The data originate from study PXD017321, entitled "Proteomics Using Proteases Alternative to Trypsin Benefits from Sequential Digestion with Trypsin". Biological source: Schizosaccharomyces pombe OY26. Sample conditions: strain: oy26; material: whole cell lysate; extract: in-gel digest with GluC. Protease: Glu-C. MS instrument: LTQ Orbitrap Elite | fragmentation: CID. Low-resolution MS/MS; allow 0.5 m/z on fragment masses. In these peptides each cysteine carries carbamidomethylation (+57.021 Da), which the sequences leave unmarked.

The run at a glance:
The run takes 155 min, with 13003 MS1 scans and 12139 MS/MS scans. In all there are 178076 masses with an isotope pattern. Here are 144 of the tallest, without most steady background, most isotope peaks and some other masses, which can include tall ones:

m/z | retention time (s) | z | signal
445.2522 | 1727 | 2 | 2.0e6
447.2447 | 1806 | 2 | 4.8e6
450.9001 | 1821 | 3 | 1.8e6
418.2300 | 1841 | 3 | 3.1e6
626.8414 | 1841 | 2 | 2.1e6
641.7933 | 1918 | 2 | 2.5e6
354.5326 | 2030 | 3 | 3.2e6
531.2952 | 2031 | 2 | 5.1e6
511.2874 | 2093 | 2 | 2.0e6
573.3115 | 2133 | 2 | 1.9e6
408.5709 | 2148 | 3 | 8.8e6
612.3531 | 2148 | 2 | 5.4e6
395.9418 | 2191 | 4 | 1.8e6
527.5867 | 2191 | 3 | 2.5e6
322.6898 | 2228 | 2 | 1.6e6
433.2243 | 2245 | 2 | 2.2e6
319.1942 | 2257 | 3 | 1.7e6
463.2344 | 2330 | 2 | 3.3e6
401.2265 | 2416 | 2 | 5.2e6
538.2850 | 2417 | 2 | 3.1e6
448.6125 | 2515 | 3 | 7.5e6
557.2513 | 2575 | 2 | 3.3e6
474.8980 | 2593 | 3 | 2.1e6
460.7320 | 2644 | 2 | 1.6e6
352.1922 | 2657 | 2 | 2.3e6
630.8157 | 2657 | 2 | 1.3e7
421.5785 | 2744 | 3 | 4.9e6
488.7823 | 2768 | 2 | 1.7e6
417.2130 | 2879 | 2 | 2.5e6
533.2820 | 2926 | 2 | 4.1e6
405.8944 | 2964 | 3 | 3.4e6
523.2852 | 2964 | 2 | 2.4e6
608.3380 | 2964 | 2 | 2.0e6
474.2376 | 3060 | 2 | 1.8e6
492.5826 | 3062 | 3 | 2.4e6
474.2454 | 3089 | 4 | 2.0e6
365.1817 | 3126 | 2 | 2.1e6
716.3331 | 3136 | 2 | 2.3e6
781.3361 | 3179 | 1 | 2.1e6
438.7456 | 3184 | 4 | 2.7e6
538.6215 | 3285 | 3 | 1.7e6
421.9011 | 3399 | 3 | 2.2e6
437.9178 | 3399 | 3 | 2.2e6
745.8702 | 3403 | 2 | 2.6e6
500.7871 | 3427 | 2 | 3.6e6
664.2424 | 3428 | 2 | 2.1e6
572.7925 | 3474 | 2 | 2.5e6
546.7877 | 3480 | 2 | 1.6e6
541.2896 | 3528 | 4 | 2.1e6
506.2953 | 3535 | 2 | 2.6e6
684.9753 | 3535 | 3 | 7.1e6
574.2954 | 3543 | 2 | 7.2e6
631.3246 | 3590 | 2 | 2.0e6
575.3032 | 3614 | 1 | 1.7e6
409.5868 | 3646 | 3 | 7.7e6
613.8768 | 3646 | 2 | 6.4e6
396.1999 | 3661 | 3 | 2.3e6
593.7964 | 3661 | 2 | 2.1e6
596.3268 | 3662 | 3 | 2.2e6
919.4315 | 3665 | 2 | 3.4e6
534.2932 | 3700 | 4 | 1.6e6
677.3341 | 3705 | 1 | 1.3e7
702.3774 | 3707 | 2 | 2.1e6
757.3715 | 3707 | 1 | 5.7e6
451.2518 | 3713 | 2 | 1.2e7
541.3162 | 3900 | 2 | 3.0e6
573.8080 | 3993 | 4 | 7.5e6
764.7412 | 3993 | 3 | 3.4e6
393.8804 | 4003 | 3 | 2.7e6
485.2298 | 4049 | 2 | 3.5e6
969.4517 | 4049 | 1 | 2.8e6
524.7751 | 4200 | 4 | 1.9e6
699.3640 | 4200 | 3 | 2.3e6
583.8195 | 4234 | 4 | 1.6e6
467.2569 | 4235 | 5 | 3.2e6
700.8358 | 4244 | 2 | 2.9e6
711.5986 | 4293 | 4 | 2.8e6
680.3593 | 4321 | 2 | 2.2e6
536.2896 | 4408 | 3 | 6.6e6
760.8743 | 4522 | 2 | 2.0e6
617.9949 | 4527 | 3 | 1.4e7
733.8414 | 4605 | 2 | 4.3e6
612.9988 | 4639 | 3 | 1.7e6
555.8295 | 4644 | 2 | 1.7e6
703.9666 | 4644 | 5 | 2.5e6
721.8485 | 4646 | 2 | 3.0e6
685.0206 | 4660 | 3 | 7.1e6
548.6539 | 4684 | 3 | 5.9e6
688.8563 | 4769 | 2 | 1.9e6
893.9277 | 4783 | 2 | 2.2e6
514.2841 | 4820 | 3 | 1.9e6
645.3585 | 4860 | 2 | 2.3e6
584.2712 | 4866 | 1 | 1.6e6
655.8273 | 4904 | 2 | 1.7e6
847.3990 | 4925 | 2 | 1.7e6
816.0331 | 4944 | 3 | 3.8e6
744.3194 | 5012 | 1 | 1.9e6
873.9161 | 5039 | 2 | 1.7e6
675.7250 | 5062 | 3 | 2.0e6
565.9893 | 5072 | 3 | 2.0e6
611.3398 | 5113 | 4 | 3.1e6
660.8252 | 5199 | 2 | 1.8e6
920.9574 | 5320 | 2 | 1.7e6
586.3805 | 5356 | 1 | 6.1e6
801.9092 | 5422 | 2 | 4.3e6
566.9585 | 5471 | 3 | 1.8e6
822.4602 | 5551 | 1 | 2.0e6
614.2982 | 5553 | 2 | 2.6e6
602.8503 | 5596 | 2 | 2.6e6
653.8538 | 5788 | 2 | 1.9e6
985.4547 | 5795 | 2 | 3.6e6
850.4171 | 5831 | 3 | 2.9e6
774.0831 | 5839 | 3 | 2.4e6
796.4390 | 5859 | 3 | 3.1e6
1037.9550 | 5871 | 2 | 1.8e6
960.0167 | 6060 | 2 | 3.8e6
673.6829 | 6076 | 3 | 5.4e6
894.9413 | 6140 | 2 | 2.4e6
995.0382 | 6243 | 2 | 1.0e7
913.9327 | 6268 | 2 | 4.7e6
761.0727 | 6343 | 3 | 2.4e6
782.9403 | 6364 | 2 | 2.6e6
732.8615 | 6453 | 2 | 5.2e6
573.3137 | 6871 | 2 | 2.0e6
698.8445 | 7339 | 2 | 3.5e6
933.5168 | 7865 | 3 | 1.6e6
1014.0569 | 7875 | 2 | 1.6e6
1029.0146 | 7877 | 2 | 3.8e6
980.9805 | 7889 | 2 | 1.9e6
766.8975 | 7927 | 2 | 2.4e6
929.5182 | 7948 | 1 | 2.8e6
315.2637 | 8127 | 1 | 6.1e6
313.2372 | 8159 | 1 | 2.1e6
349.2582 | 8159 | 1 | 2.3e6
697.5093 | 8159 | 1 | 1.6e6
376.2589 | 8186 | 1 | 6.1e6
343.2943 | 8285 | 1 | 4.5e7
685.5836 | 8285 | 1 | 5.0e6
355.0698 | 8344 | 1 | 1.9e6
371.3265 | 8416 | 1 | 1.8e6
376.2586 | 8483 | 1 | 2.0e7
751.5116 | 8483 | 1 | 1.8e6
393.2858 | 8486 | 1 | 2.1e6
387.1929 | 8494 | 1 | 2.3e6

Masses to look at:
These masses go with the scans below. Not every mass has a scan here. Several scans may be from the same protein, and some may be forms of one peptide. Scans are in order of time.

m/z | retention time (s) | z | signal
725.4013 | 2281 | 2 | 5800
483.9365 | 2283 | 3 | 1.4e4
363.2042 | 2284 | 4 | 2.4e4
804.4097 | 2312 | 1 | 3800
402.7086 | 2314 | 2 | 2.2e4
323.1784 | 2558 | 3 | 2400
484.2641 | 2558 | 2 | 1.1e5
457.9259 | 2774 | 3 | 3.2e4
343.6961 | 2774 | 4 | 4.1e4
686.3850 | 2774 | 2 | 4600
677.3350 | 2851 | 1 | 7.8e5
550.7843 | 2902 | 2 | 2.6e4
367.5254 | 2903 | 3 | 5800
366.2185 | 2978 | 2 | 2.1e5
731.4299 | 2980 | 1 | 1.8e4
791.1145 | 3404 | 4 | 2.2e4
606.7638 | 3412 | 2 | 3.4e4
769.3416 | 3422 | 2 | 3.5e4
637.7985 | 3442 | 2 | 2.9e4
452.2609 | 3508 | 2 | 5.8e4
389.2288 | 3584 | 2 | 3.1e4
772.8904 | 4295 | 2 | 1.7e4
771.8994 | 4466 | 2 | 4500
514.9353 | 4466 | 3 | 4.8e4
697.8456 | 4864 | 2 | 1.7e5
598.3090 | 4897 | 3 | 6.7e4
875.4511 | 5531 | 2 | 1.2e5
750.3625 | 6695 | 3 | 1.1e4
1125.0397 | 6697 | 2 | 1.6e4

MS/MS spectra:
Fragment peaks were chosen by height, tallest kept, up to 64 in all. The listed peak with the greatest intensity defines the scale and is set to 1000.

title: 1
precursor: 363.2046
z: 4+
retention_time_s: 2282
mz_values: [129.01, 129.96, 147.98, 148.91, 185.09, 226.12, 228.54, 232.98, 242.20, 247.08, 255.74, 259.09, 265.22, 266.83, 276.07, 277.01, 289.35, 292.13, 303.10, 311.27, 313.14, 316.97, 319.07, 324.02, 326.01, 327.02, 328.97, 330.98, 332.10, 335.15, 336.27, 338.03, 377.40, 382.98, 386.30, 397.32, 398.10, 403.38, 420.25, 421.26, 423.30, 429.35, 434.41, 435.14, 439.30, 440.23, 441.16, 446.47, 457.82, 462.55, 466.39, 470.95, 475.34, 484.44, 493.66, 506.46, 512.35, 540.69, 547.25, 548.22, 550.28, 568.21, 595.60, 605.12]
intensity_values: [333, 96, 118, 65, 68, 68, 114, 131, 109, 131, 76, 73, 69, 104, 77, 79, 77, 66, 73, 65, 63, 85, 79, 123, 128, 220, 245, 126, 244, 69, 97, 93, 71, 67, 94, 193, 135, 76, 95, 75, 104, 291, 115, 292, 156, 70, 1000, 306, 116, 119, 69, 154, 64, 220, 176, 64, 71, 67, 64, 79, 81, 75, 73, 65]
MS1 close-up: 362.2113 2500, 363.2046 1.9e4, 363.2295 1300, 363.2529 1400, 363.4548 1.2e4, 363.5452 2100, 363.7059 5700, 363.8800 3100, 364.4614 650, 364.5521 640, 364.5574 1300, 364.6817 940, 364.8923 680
Fragment ions:
mz,ion
147.98,y1
439.30,y3
568.21,y4
397.32,y6^2
441.16,y7^2
484.44,y8^2
446.47,y11^3
242.20,b2
506.46,b9^2
550.28,y4-18
Proposed sequence: [+42.0106]-AKKLSSPKEYKE (confidence 0.99)
Source protein: 4-nitrophenylphosphatase (pho2, Q00472)

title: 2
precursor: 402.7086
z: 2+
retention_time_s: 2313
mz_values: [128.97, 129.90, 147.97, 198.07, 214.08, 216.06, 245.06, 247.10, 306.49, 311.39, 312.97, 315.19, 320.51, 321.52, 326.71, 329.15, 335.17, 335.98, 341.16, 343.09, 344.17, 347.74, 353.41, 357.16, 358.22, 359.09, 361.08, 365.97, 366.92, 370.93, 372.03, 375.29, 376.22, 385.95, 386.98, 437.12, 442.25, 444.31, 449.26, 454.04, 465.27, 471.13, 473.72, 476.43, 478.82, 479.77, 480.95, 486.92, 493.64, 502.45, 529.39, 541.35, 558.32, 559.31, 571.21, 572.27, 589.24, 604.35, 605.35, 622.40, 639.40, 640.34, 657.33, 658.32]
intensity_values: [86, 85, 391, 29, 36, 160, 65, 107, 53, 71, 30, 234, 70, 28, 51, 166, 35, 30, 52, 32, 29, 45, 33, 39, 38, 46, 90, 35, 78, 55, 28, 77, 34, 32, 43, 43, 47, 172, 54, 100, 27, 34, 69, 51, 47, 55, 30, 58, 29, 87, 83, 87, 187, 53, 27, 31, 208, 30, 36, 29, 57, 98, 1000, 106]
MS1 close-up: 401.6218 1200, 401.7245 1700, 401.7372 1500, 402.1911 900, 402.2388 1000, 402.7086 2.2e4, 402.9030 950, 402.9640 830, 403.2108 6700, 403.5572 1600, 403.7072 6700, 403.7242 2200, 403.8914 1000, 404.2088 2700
Fragment ions:
mz,ion
147.97,y1
247.10,y2
361.08,y3
589.24,y5
216.06,b2
329.15,b3
444.31,b4
558.32,b5
657.33,b6
343.09,y3-18
571.21,y5-18
198.07,b2-18
639.40,b6-18
640.34,b6-17
559.31,b5 13C
658.32,b6 13C
Proposed sequence: SKLDNVE (confidence 0.99)
Source protein: ATP synthase subunit 5, mitochondrial (atp5, O74479)

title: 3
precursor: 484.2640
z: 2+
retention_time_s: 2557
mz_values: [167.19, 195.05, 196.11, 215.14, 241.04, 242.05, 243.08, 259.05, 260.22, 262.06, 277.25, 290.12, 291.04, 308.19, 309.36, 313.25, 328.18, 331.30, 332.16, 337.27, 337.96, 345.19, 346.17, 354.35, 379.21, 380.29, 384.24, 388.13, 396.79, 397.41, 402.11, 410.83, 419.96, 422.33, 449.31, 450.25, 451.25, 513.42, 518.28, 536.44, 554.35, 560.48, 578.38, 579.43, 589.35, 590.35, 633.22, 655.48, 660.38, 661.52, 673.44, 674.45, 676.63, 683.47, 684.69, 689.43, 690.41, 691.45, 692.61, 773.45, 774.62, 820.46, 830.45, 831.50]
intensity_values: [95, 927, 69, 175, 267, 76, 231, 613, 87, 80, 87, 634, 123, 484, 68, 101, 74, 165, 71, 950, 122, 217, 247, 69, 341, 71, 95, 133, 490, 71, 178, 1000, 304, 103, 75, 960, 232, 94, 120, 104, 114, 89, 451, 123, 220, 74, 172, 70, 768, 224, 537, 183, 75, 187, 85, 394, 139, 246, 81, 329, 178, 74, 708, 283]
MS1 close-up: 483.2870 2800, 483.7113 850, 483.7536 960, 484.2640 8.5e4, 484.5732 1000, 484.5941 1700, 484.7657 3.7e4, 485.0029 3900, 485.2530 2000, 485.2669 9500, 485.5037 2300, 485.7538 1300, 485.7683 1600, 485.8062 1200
Fragment ions:
mz,ion
277.25,y2
518.28,y4
589.35,y5
660.38,y6
773.45,y7
830.45,y8
195.05,b2
308.19,b3
379.21,b4
450.25,b5
578.38,b6
691.45,b7
820.46,b8
410.83,b8^2
673.44,b7-18
167.19,a2
290.12,b3-18 or b6^2
380.29,b4 13C
451.25,b5 13C
579.43,b6 13C
590.35,y5 13C
661.52,y6 13C
692.61,b7 13C
774.62,y7 13C
831.50,y8 13C
Proposed sequence: HGIAAKLEE (confidence 0.99)
Source protein: 4-nitrophenylphosphatase (pho2, Q00472)

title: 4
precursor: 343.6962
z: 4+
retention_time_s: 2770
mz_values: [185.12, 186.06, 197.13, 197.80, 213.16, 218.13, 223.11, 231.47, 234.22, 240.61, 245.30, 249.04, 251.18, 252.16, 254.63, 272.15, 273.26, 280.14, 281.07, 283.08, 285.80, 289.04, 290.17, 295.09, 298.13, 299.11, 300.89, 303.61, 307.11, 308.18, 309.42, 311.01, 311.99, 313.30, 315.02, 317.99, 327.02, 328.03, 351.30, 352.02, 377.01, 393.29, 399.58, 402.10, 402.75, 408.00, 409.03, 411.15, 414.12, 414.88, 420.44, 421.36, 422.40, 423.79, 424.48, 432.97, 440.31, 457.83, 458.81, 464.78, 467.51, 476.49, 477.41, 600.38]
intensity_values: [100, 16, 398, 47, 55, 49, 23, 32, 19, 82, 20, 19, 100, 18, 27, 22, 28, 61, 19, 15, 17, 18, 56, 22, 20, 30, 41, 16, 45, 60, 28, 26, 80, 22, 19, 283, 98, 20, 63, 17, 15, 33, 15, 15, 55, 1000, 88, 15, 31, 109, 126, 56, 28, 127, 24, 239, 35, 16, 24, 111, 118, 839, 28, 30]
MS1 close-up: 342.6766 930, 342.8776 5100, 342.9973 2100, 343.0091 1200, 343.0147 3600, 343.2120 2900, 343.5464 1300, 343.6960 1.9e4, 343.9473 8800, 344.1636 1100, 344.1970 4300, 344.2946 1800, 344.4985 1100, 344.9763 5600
Fragment ions:
mz,ion
600.38,y5
351.30,y6^2
432.97,y7^2
476.49,y8^2
317.99,y8^3
420.44,y11^3
251.18,b2
308.18,b3
423.79,y7-18^2
467.51,y8-18^2
Proposed sequence: LHGISYTPKKVE (confidence 0.99)
Source protein: Cytochrome b-c1 complex subunit 2, mitochondrial (qcr2, P78761)

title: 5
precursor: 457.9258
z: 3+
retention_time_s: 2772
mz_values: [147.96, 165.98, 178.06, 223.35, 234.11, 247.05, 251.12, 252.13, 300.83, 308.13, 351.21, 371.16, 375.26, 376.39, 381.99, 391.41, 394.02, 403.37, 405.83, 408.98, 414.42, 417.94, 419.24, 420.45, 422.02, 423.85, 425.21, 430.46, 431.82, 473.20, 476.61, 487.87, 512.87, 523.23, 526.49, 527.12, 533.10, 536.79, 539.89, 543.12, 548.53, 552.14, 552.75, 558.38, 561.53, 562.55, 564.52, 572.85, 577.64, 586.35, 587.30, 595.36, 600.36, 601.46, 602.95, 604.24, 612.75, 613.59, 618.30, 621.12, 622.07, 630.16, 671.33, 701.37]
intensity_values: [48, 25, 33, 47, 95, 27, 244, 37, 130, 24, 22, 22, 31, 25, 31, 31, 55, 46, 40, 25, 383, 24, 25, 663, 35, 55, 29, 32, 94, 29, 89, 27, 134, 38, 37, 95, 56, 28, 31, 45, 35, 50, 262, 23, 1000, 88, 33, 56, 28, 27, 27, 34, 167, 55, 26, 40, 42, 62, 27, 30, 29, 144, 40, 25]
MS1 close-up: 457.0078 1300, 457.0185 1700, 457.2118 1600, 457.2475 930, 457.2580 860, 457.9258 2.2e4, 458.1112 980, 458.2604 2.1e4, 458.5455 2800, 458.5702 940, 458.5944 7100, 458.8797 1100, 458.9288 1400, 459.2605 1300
The same neutral mass as scan 4, at another charge and at about the same time. Recurring here: that scan's b2, b3, y5, y8^2 and y11^3.
Fragment ions:
mz,ion
147.96,y1
247.05,y2
375.26,y3
600.36,y5
300.83,y5^2
701.37,y6
476.61,y8^2
561.53,y10^2
630.16,y11^2
420.45,y11^3
251.12,b2
308.13,b3
671.33,b6
414.42,y11-18^3
552.75,y10-17^2 or y10-18^2
601.46,y5 13C
Proposed sequence: LHGISYTPKKVE (confidence 0.99)
Source protein: Cytochrome b-c1 complex subunit 2, mitochondrial (qcr2, P78761)

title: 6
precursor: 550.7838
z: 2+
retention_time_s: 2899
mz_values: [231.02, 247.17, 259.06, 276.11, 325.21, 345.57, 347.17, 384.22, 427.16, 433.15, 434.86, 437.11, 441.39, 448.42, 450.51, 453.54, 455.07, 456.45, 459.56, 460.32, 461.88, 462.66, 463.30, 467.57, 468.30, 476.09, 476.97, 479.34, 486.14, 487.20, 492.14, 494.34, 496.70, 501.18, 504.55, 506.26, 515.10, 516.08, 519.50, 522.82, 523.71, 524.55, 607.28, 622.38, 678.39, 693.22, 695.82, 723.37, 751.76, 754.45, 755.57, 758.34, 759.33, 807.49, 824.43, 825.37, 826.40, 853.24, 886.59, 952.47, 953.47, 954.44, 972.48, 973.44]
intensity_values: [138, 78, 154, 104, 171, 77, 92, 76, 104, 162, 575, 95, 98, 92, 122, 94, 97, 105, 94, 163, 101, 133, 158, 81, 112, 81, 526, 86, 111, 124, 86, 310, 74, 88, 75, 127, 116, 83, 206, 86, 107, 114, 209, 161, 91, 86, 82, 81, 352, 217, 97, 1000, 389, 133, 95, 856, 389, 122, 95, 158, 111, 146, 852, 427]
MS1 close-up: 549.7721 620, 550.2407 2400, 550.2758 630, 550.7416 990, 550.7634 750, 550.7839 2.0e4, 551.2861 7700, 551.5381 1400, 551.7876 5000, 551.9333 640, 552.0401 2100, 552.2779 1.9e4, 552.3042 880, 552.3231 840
Fragment ions:
mz,ion
479.34,y4
607.28,y5
754.45,y6
825.37,y7
972.48,y8
276.11,b2
347.17,b3
494.34,b4
622.38,b5
723.37,b6
824.43,b7
954.44,y8-18
807.49,b7-17
259.06,y2-18 or b2-17
755.57,y6 13C
826.40,y7 13C
973.44,y8 13C
Proposed sequence: KFAFKTTEE (confidence 0.99)
Source protein: Cytochrome b-c1 complex subunit 2, mitochondrial (qcr2, P78761)

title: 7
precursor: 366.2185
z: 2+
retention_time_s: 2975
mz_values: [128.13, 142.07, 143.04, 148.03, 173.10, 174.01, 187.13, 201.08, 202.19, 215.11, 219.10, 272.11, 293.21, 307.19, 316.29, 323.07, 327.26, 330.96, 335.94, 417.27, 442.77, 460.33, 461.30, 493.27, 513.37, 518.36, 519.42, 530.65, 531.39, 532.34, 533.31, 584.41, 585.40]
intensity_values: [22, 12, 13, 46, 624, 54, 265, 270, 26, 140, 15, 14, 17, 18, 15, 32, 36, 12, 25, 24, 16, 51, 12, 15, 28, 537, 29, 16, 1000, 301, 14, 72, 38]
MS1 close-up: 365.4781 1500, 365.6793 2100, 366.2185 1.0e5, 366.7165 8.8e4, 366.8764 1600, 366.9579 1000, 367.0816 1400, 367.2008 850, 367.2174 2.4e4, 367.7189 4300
Fragment ions:
mz,ion
148.03,y1
219.10,y2
460.33,y4
531.39,y5
584.41,b6
173.10,a2
201.08,b2 or y2-18
461.30,y4 13C
532.34,y5 13C
Proposed sequence: SLAKLAE (confidence 0.99)
Source protein: 4-nitrophenylphosphatase (pho2, Q00472)

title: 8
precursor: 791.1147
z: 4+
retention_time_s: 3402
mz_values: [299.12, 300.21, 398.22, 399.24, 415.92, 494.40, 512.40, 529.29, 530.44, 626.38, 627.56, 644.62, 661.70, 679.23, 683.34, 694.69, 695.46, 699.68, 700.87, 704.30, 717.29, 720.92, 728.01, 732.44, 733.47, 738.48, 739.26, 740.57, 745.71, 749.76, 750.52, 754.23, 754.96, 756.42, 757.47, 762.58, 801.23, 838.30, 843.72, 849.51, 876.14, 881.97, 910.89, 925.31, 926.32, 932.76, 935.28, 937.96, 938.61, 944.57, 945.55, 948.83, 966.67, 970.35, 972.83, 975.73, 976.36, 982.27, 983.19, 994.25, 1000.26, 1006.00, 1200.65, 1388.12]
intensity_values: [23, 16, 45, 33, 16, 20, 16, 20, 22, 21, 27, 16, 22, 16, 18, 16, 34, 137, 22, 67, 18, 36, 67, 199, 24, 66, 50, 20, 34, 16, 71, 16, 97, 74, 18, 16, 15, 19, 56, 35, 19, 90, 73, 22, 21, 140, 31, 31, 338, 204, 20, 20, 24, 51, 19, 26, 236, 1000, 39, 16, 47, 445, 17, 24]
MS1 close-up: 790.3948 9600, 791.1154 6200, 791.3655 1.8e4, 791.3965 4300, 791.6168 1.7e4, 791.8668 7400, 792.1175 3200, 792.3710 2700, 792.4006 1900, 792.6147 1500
Fragment ions:
mz,ion
732.44,y13^2
982.27,y17^2
529.29,b5
1388.12,b25^2
Proposed sequence: MLVANYSSDSEEQENSQSPNIQPLLHTE selected as M+1 (confidence 0.60); IYPGRYTYRDDITKEEM[+15.9949]AKVCMENY (confidence 0.10)
More than one sequence is compatible with the scan.
Source protein: Pre-mRNA-processing factor 17 (prp17, O43071), if the peptide is right

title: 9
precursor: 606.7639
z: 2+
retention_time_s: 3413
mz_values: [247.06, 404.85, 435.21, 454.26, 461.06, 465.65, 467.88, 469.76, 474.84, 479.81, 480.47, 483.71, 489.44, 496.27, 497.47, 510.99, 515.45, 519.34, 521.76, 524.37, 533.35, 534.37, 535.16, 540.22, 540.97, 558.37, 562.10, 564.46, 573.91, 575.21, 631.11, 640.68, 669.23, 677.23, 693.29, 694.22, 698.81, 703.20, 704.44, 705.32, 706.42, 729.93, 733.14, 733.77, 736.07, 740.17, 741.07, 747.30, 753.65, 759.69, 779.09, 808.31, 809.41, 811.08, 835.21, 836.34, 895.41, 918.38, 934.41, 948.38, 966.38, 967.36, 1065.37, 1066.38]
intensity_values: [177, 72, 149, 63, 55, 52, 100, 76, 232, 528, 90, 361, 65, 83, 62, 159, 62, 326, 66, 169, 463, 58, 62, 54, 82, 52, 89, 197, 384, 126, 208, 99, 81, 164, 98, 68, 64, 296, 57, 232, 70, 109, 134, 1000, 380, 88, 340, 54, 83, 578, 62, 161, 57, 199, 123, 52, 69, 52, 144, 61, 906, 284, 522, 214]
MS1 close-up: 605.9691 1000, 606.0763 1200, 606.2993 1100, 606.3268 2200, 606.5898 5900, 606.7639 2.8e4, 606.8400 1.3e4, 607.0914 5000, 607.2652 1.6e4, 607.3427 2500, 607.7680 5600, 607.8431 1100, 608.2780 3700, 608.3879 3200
Fragment ions:
mz,ion
247.06,y2
934.41,y8
467.88,y8^2
435.21,b3
693.29,b5
808.31,b6
895.41,b7
966.38,b8
483.71,b8^2
1065.37,b9
533.35,b9^2
948.38,b8-18
809.41,b6 13C
967.36,b8 13C
1066.38,b9 13C
Proposed sequence: MFREEDSAVE (confidence 0.99)
Source protein: Uncharacterized J domain-containing protein C4H3.01 (SPAC4H3.01, Q10209)

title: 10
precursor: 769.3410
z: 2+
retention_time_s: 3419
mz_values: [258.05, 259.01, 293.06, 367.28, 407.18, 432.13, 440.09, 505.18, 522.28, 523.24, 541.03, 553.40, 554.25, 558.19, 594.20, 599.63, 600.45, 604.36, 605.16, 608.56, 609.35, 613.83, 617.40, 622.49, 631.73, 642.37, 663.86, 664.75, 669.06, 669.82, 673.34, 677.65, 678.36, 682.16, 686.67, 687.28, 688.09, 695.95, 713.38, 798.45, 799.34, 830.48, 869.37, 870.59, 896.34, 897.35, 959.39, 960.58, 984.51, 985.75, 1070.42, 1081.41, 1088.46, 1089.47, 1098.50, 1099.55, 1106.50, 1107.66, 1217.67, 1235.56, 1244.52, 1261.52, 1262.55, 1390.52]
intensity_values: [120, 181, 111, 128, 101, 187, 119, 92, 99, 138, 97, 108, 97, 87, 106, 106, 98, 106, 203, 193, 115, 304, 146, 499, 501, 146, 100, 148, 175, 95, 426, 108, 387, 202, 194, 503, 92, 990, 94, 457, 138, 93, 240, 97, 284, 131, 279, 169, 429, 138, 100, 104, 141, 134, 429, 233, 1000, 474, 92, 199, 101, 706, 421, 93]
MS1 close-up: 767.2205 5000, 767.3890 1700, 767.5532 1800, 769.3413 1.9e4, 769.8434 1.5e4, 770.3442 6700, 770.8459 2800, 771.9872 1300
Fragment ions:
mz,ion
440.09,y3
896.34,y7
505.18,y8^2
1106.50,y9
1235.56,y10
432.13,b4
642.37,b6
798.45,b7
869.37,b8
984.51,b9
1098.50,b10
1261.52,b11
631.73,b11^2
1390.52,b12
695.95,b12^2
1088.46,y9-18
1081.41,b10-17
1244.52,b11-17
799.34,b7 13C
897.35,y7 13C
1099.55,b10 13C
1107.66,y9 13C
1262.55,b11 13C
Proposed sequence: SSQEPLRADNYEE (confidence 0.99)
Source protein: Ubiquitin carboxyl-terminal hydrolase 15 (ubp15, Q9UTT1)

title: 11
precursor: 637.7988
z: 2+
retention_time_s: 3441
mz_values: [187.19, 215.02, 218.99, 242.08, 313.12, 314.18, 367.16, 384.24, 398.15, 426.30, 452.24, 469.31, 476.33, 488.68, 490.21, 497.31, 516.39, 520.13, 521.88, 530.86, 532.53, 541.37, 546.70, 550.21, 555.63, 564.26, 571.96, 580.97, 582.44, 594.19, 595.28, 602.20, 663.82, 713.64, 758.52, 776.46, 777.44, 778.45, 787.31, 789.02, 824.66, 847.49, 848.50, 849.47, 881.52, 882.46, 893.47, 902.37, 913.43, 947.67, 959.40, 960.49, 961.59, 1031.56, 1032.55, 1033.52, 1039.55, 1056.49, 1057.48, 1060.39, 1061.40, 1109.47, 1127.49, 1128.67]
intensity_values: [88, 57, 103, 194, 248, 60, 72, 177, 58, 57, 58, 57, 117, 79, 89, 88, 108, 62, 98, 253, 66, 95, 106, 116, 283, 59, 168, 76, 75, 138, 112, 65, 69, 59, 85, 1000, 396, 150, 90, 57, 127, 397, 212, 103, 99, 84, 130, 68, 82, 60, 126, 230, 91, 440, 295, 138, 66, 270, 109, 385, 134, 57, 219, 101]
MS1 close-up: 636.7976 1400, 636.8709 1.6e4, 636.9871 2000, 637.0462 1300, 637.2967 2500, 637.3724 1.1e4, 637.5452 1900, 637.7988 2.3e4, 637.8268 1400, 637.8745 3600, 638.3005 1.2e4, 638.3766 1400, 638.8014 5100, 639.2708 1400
Fragment ions:
mz,ion
218.99,y2
787.31,y6
902.37,y7
959.40,y8
1060.39,y9
530.86,y9^2
215.02,b2
602.20,b6
893.47,b8
1056.49,b9
1127.49,b10
564.26,b10^2
1039.55,b9-17
1109.47,b10-18
187.19,a2
1057.48,b9 13C
1061.40,y9 13C
1128.67,b10 13C
Proposed sequence: TLTGDNKYYAE (confidence 0.99)
Source protein: Ubiquitin carboxyl-terminal hydrolase 15 (ubp15, Q9UTT1)

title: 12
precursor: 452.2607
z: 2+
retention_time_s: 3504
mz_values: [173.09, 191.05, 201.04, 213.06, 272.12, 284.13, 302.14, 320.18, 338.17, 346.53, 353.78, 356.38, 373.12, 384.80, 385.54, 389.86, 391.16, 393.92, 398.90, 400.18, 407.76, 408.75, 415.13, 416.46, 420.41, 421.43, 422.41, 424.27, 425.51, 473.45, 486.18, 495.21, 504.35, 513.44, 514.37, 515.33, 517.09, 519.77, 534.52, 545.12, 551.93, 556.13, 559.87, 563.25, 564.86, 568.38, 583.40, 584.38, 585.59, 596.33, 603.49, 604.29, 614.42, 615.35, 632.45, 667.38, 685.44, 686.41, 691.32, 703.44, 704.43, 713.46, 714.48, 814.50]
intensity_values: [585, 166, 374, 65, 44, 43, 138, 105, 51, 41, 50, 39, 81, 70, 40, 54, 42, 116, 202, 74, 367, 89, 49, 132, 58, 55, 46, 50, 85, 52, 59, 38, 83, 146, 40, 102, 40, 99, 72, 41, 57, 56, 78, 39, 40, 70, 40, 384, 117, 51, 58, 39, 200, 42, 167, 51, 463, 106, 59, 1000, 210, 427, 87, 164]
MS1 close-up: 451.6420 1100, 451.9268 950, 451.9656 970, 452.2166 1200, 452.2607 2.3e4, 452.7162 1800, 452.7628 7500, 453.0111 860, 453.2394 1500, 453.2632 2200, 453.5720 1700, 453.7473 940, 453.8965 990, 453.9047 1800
Relative to scan 7, this peptide measures about 172.08 Da heavier. The peaks in common include that scan's b6. Moved by the same mass: that scan's y1 to 320.18 (y3 here), y2 to 391.16 (y4 here), y4 to 632.45 (y6 here), y5 to 703.44 (y7 here).
Fragment ions:
mz,ion
191.05,y2
320.18,y3
391.16,y4
504.35,y5
632.45,y6
703.44,y7
201.04,b2
272.12,b3
513.44,b5
584.38,b6
713.46,b7
814.50,b8
407.76,b8^2
302.14,y3-18
373.12,y4-18
614.42,y6-18
173.09,a2
685.44,a7 or y7-18
514.37,b5 13C
704.43,y7 13C
714.48,b7 13C
Proposed sequence: SLAKLAETA (confidence 0.99)
Source protein: 4-nitrophenylphosphatase (pho2, Q00472)

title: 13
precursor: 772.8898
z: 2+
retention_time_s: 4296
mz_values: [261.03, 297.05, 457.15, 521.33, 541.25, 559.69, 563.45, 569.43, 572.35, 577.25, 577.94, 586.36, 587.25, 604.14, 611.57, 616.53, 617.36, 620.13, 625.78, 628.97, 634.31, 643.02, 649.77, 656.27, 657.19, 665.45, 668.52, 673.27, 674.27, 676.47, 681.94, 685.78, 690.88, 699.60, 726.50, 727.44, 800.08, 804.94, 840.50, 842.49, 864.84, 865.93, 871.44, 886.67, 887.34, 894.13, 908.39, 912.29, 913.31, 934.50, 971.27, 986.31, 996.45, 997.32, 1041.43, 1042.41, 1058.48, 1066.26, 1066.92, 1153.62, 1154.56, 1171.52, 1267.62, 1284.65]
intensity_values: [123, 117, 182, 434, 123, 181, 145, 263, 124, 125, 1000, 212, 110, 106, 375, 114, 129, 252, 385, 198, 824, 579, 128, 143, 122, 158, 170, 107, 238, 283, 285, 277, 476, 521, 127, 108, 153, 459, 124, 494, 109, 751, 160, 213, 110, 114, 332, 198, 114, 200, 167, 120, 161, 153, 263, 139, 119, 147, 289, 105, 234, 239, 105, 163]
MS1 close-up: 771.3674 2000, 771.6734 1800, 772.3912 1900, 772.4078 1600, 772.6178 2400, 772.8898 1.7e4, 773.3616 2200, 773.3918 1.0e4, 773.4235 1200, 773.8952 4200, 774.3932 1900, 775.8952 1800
Fragment ions:
mz,ion
261.03,y2
871.44,y7
616.53,y10^2
674.27,b6
1058.48,b9
1171.52,b10
1284.65,b11
643.02,b11^2
699.60,b12^2
726.50,y6-17
297.05,b3-17
541.25,b5-18
656.27,b6-18
912.29,b8-18
1041.43,b9-17
1153.62,b10-18
1154.56,b10-17
1267.62,b11-17
913.31,b8-18 13C
1042.41,b9-17 13C
Proposed sequence: QGQMNDKQQLLLE (confidence 0.99)
Source protein: Uncharacterized J domain-containing protein C4H3.01 (SPAC4H3.01, Q10209)

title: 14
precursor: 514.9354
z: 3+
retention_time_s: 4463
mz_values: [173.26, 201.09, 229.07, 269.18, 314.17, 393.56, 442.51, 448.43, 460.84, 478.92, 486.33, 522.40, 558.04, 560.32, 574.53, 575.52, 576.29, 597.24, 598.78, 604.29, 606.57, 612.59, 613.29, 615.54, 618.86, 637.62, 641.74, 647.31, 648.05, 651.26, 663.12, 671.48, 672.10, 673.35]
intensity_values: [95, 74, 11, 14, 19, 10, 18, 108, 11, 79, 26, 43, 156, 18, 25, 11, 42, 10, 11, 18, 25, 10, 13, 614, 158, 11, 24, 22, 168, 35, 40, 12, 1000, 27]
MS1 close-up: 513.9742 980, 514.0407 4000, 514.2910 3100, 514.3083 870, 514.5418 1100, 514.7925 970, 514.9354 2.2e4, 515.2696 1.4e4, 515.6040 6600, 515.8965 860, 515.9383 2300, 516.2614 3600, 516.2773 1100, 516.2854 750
Fragment ions:
mz,ion
478.92,y9^2
522.40,y10^2
558.04,y11^2
615.54,y12^2
672.10,y13^2
448.43,y13^3
201.09,b2
173.26,a2
Proposed sequence: SLIDASGNPKFIGSH (confidence 0.99)
Source protein: Diphosphomevalonate decarboxylase (mvd1, O13963)

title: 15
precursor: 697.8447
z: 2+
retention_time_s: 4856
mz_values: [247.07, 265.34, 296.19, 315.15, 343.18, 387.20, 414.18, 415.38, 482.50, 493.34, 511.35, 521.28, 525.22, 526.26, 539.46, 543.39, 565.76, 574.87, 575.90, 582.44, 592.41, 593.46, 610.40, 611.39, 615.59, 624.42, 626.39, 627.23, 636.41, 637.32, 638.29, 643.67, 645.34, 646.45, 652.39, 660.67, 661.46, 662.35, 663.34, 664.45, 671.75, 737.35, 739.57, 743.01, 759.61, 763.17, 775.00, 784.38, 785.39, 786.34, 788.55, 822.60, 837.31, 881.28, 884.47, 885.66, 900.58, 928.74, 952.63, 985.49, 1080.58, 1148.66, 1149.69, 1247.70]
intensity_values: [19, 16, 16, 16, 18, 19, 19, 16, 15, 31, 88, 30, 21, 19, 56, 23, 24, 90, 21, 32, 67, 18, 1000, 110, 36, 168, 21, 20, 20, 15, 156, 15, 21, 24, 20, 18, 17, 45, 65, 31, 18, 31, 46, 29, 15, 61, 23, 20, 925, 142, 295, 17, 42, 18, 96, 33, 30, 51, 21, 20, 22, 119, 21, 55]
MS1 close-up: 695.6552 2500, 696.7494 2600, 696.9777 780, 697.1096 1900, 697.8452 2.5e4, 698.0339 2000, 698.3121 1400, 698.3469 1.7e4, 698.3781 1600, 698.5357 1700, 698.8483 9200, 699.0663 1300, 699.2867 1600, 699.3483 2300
Fragment ions:
mz,ion
785.39,y6
884.47,y7
1080.58,y9
511.35,b5
610.40,b6
1148.66,b10
574.87,b10^2
1247.70,b11
624.42,b11^2
493.34,b5-18
592.41,b6-18
582.44,a6
611.39,b6 13C
786.34,y6 13C
885.66,y7 13C
1149.69,b10 13C
Proposed sequence: KDAPVVPDYYVE (confidence 0.99)
Source protein: 4-nitrophenylphosphatase (pho2, Q00472)

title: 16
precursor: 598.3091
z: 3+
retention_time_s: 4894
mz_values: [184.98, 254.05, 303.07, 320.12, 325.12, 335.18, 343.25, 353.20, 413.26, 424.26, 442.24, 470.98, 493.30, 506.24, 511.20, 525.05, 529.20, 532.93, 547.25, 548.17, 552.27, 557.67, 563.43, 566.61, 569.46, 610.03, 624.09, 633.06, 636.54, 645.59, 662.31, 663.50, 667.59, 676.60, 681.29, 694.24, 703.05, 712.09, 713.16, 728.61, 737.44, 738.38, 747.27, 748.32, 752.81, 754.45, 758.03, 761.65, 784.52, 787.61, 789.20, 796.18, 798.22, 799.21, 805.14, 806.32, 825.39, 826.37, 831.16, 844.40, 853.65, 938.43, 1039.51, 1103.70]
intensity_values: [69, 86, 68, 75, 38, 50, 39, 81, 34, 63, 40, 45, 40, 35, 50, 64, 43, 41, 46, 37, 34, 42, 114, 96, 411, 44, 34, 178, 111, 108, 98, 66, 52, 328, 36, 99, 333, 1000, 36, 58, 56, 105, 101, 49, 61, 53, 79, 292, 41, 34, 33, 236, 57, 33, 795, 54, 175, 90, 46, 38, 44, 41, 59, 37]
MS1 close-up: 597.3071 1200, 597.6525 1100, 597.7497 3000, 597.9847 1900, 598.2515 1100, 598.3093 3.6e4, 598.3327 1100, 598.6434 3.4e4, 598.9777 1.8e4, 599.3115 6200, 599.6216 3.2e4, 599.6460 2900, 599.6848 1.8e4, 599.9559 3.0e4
Fragment ions: no assignments
Proposed sequence: not identified

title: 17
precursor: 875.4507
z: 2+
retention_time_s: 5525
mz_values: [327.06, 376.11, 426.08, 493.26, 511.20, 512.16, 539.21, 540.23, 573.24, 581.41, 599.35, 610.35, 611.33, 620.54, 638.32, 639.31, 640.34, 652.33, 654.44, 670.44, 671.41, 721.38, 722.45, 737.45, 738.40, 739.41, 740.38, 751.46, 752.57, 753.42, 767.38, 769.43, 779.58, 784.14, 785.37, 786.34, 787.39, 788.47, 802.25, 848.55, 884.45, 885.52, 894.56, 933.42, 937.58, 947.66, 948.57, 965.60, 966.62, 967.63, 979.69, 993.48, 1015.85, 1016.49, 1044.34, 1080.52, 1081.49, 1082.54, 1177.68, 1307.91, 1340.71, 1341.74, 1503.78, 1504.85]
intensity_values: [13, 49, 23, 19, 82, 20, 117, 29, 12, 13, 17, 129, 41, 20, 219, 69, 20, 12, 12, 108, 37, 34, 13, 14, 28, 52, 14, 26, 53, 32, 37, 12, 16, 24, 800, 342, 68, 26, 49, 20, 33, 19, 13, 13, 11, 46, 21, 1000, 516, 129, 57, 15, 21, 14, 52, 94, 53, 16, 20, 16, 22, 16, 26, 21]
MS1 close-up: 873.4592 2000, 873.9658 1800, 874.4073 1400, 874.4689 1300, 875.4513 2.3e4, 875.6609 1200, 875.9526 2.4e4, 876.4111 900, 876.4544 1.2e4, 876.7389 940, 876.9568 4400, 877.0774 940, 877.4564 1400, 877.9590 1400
Compared with scan 15, this peptide measures about 355.21 Da heavier. Recurring here: scan 15's y6, y7 and y9. Shifted by that mass: scan 15's b6 to 965.60 (b9 here), b10 to 1503.78 (b13 here).
Fragment ions:
mz,ion
573.24,y4
785.37,y6
884.45,y7
1080.52,y9
599.35,b5
670.44,b6
965.60,b9
1177.68,b11
1340.71,b12
1503.78,b13
848.55,b8-18
947.66,b9-18
739.41,a7
671.41,b6 13C
786.34,y6 13C
885.52,y7 13C
966.62,b9 13C
1081.49,y9 13C
1341.74,b12 13C
1504.85,b13 13C
Proposed sequence: ILEKDAPVVPDYYVE (confidence 0.99)
Source protein: 4-nitrophenylphosphatase (pho2, Q00472)

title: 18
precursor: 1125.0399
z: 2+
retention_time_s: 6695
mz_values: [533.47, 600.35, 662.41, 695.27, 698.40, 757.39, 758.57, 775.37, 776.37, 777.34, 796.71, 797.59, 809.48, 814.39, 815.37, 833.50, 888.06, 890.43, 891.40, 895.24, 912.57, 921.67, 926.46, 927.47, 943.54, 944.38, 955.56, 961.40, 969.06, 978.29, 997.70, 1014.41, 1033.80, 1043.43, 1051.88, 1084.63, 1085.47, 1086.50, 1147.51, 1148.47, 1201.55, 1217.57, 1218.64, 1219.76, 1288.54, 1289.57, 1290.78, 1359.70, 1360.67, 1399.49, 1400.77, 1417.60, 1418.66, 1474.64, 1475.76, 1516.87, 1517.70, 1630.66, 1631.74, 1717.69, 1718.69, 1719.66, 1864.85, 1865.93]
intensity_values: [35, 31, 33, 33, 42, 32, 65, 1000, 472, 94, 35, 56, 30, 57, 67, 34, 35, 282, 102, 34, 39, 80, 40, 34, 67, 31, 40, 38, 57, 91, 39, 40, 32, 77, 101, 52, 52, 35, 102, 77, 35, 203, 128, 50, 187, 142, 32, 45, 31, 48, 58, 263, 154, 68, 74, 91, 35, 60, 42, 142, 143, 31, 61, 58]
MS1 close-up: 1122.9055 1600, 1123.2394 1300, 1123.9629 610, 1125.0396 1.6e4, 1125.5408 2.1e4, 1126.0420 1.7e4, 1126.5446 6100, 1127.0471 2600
Fragment ions:
mz,ion
775.37,y6
890.43,y7
1217.57,y10
1288.54,y11
1417.60,y12
1630.66,y14
1717.69,y15
1864.85,y16
961.40,b9
1147.51,b11
1359.70,b13
1474.64,b14
978.29,b18^2
757.39,y6-18
1399.49,y12-18
814.39,b8-18
815.37,b8-17
943.54,b9-18
1014.41,b10-18
776.37,y6 13C
891.40,y7 13C
1148.47,b11 13C
1218.64,y10 13C
1289.57,y11 13C
1360.67,b13 13C
1418.66,y12 13C
1475.76,b14 13C
1631.74,y14 13C
1718.69,y15 13C
1865.93,y16 13C
Proposed sequence: IGTIFSNVEADPDDPNRIFE (confidence 0.99)
Source protein: Uncharacterized J domain-containing protein C4H3.01 (SPAC4H3.01, Q10209)

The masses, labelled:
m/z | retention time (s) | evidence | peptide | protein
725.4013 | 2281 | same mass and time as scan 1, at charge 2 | [+42.0106]-AKKLSSPKEYKE | pho2
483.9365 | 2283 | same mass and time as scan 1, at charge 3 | [+42.0106]-AKKLSSPKEYKE | pho2
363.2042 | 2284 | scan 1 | [+42.0106]-AKKLSSPKEYKE | pho2
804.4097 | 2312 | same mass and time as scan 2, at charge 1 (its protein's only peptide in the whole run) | SKLDNVE | atp5 (rests on one peptide)
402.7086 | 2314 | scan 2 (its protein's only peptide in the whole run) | SKLDNVE | atp5 (rests on one peptide)
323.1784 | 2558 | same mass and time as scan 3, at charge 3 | HGIAAKLEE | pho2
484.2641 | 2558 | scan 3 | HGIAAKLEE | pho2
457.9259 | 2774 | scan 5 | LHGISYTPKKVE | qcr2
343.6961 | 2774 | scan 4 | LHGISYTPKKVE | qcr2
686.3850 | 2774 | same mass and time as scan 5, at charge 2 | LHGISYTPKKVE | qcr2
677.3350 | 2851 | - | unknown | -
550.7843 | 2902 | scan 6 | KFAFKTTEE | qcr2
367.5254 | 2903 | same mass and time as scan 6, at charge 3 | KFAFKTTEE | qcr2
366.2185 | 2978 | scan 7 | SLAKLAE | pho2
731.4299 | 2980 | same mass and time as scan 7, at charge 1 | SLAKLAE | pho2
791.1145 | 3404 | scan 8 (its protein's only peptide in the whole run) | MLVANYSSDSEEQENSQSPNIQPLLHTE selected as M+1 (uncertain) | prp17, if the peptide is right (rests on one peptide)
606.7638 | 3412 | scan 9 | MFREEDSAVE | SPAC4H3.01
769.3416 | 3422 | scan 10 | SSQEPLRADNYEE | ubp15
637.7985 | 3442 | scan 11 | TLTGDNKYYAE | ubp15
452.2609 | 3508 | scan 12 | SLAKLAETA | pho2
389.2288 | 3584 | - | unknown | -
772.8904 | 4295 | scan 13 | QGQMNDKQQLLLE | SPAC4H3.01
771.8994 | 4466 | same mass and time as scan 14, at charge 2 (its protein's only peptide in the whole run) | SLIDASGNPKFIGSH | mvd1 (rests on one peptide)
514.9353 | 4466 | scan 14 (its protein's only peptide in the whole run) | SLIDASGNPKFIGSH | mvd1 (rests on one peptide)
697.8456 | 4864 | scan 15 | KDAPVVPDYYVE | pho2
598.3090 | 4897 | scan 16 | unknown | -
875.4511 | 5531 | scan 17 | ILEKDAPVVPDYYVE | pho2
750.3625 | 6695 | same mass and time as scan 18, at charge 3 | IGTIFSNVEADPDDPNRIFE | SPAC4H3.01
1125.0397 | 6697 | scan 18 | IGTIFSNVEADPDDPNRIFE | SPAC4H3.01

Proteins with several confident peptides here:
- Scans 1, 3, 7, 12, 15 and 17: 6 peptides of 4-nitrophenylphosphatase (pho2, Q00472). These scans cover residues 2-13, 74-82 and 275-298 of its 298 residues.
- Scans 4, 5 and 6: 2 peptides of Cytochrome b-c1 complex subunit 2, mitochondrial (qcr2, P78761). These scans cover residues 18-29 and 67-75 of its 426 residues.
- Scans 9, 13 and 18: 3 peptides of Uncharacterized J domain-containing protein C4H3.01 (SPAC4H3.01, Q10209). These scans cover residues 113-135 and 351-370 of its 392 residues.
- Scans 10 and 11: 2 peptides of Ubiquitin carboxyl-terminal hydrolase 15 (ubp15, Q9UTT1). These scans cover residues 22-34 and 388-398 of its 1129 residues.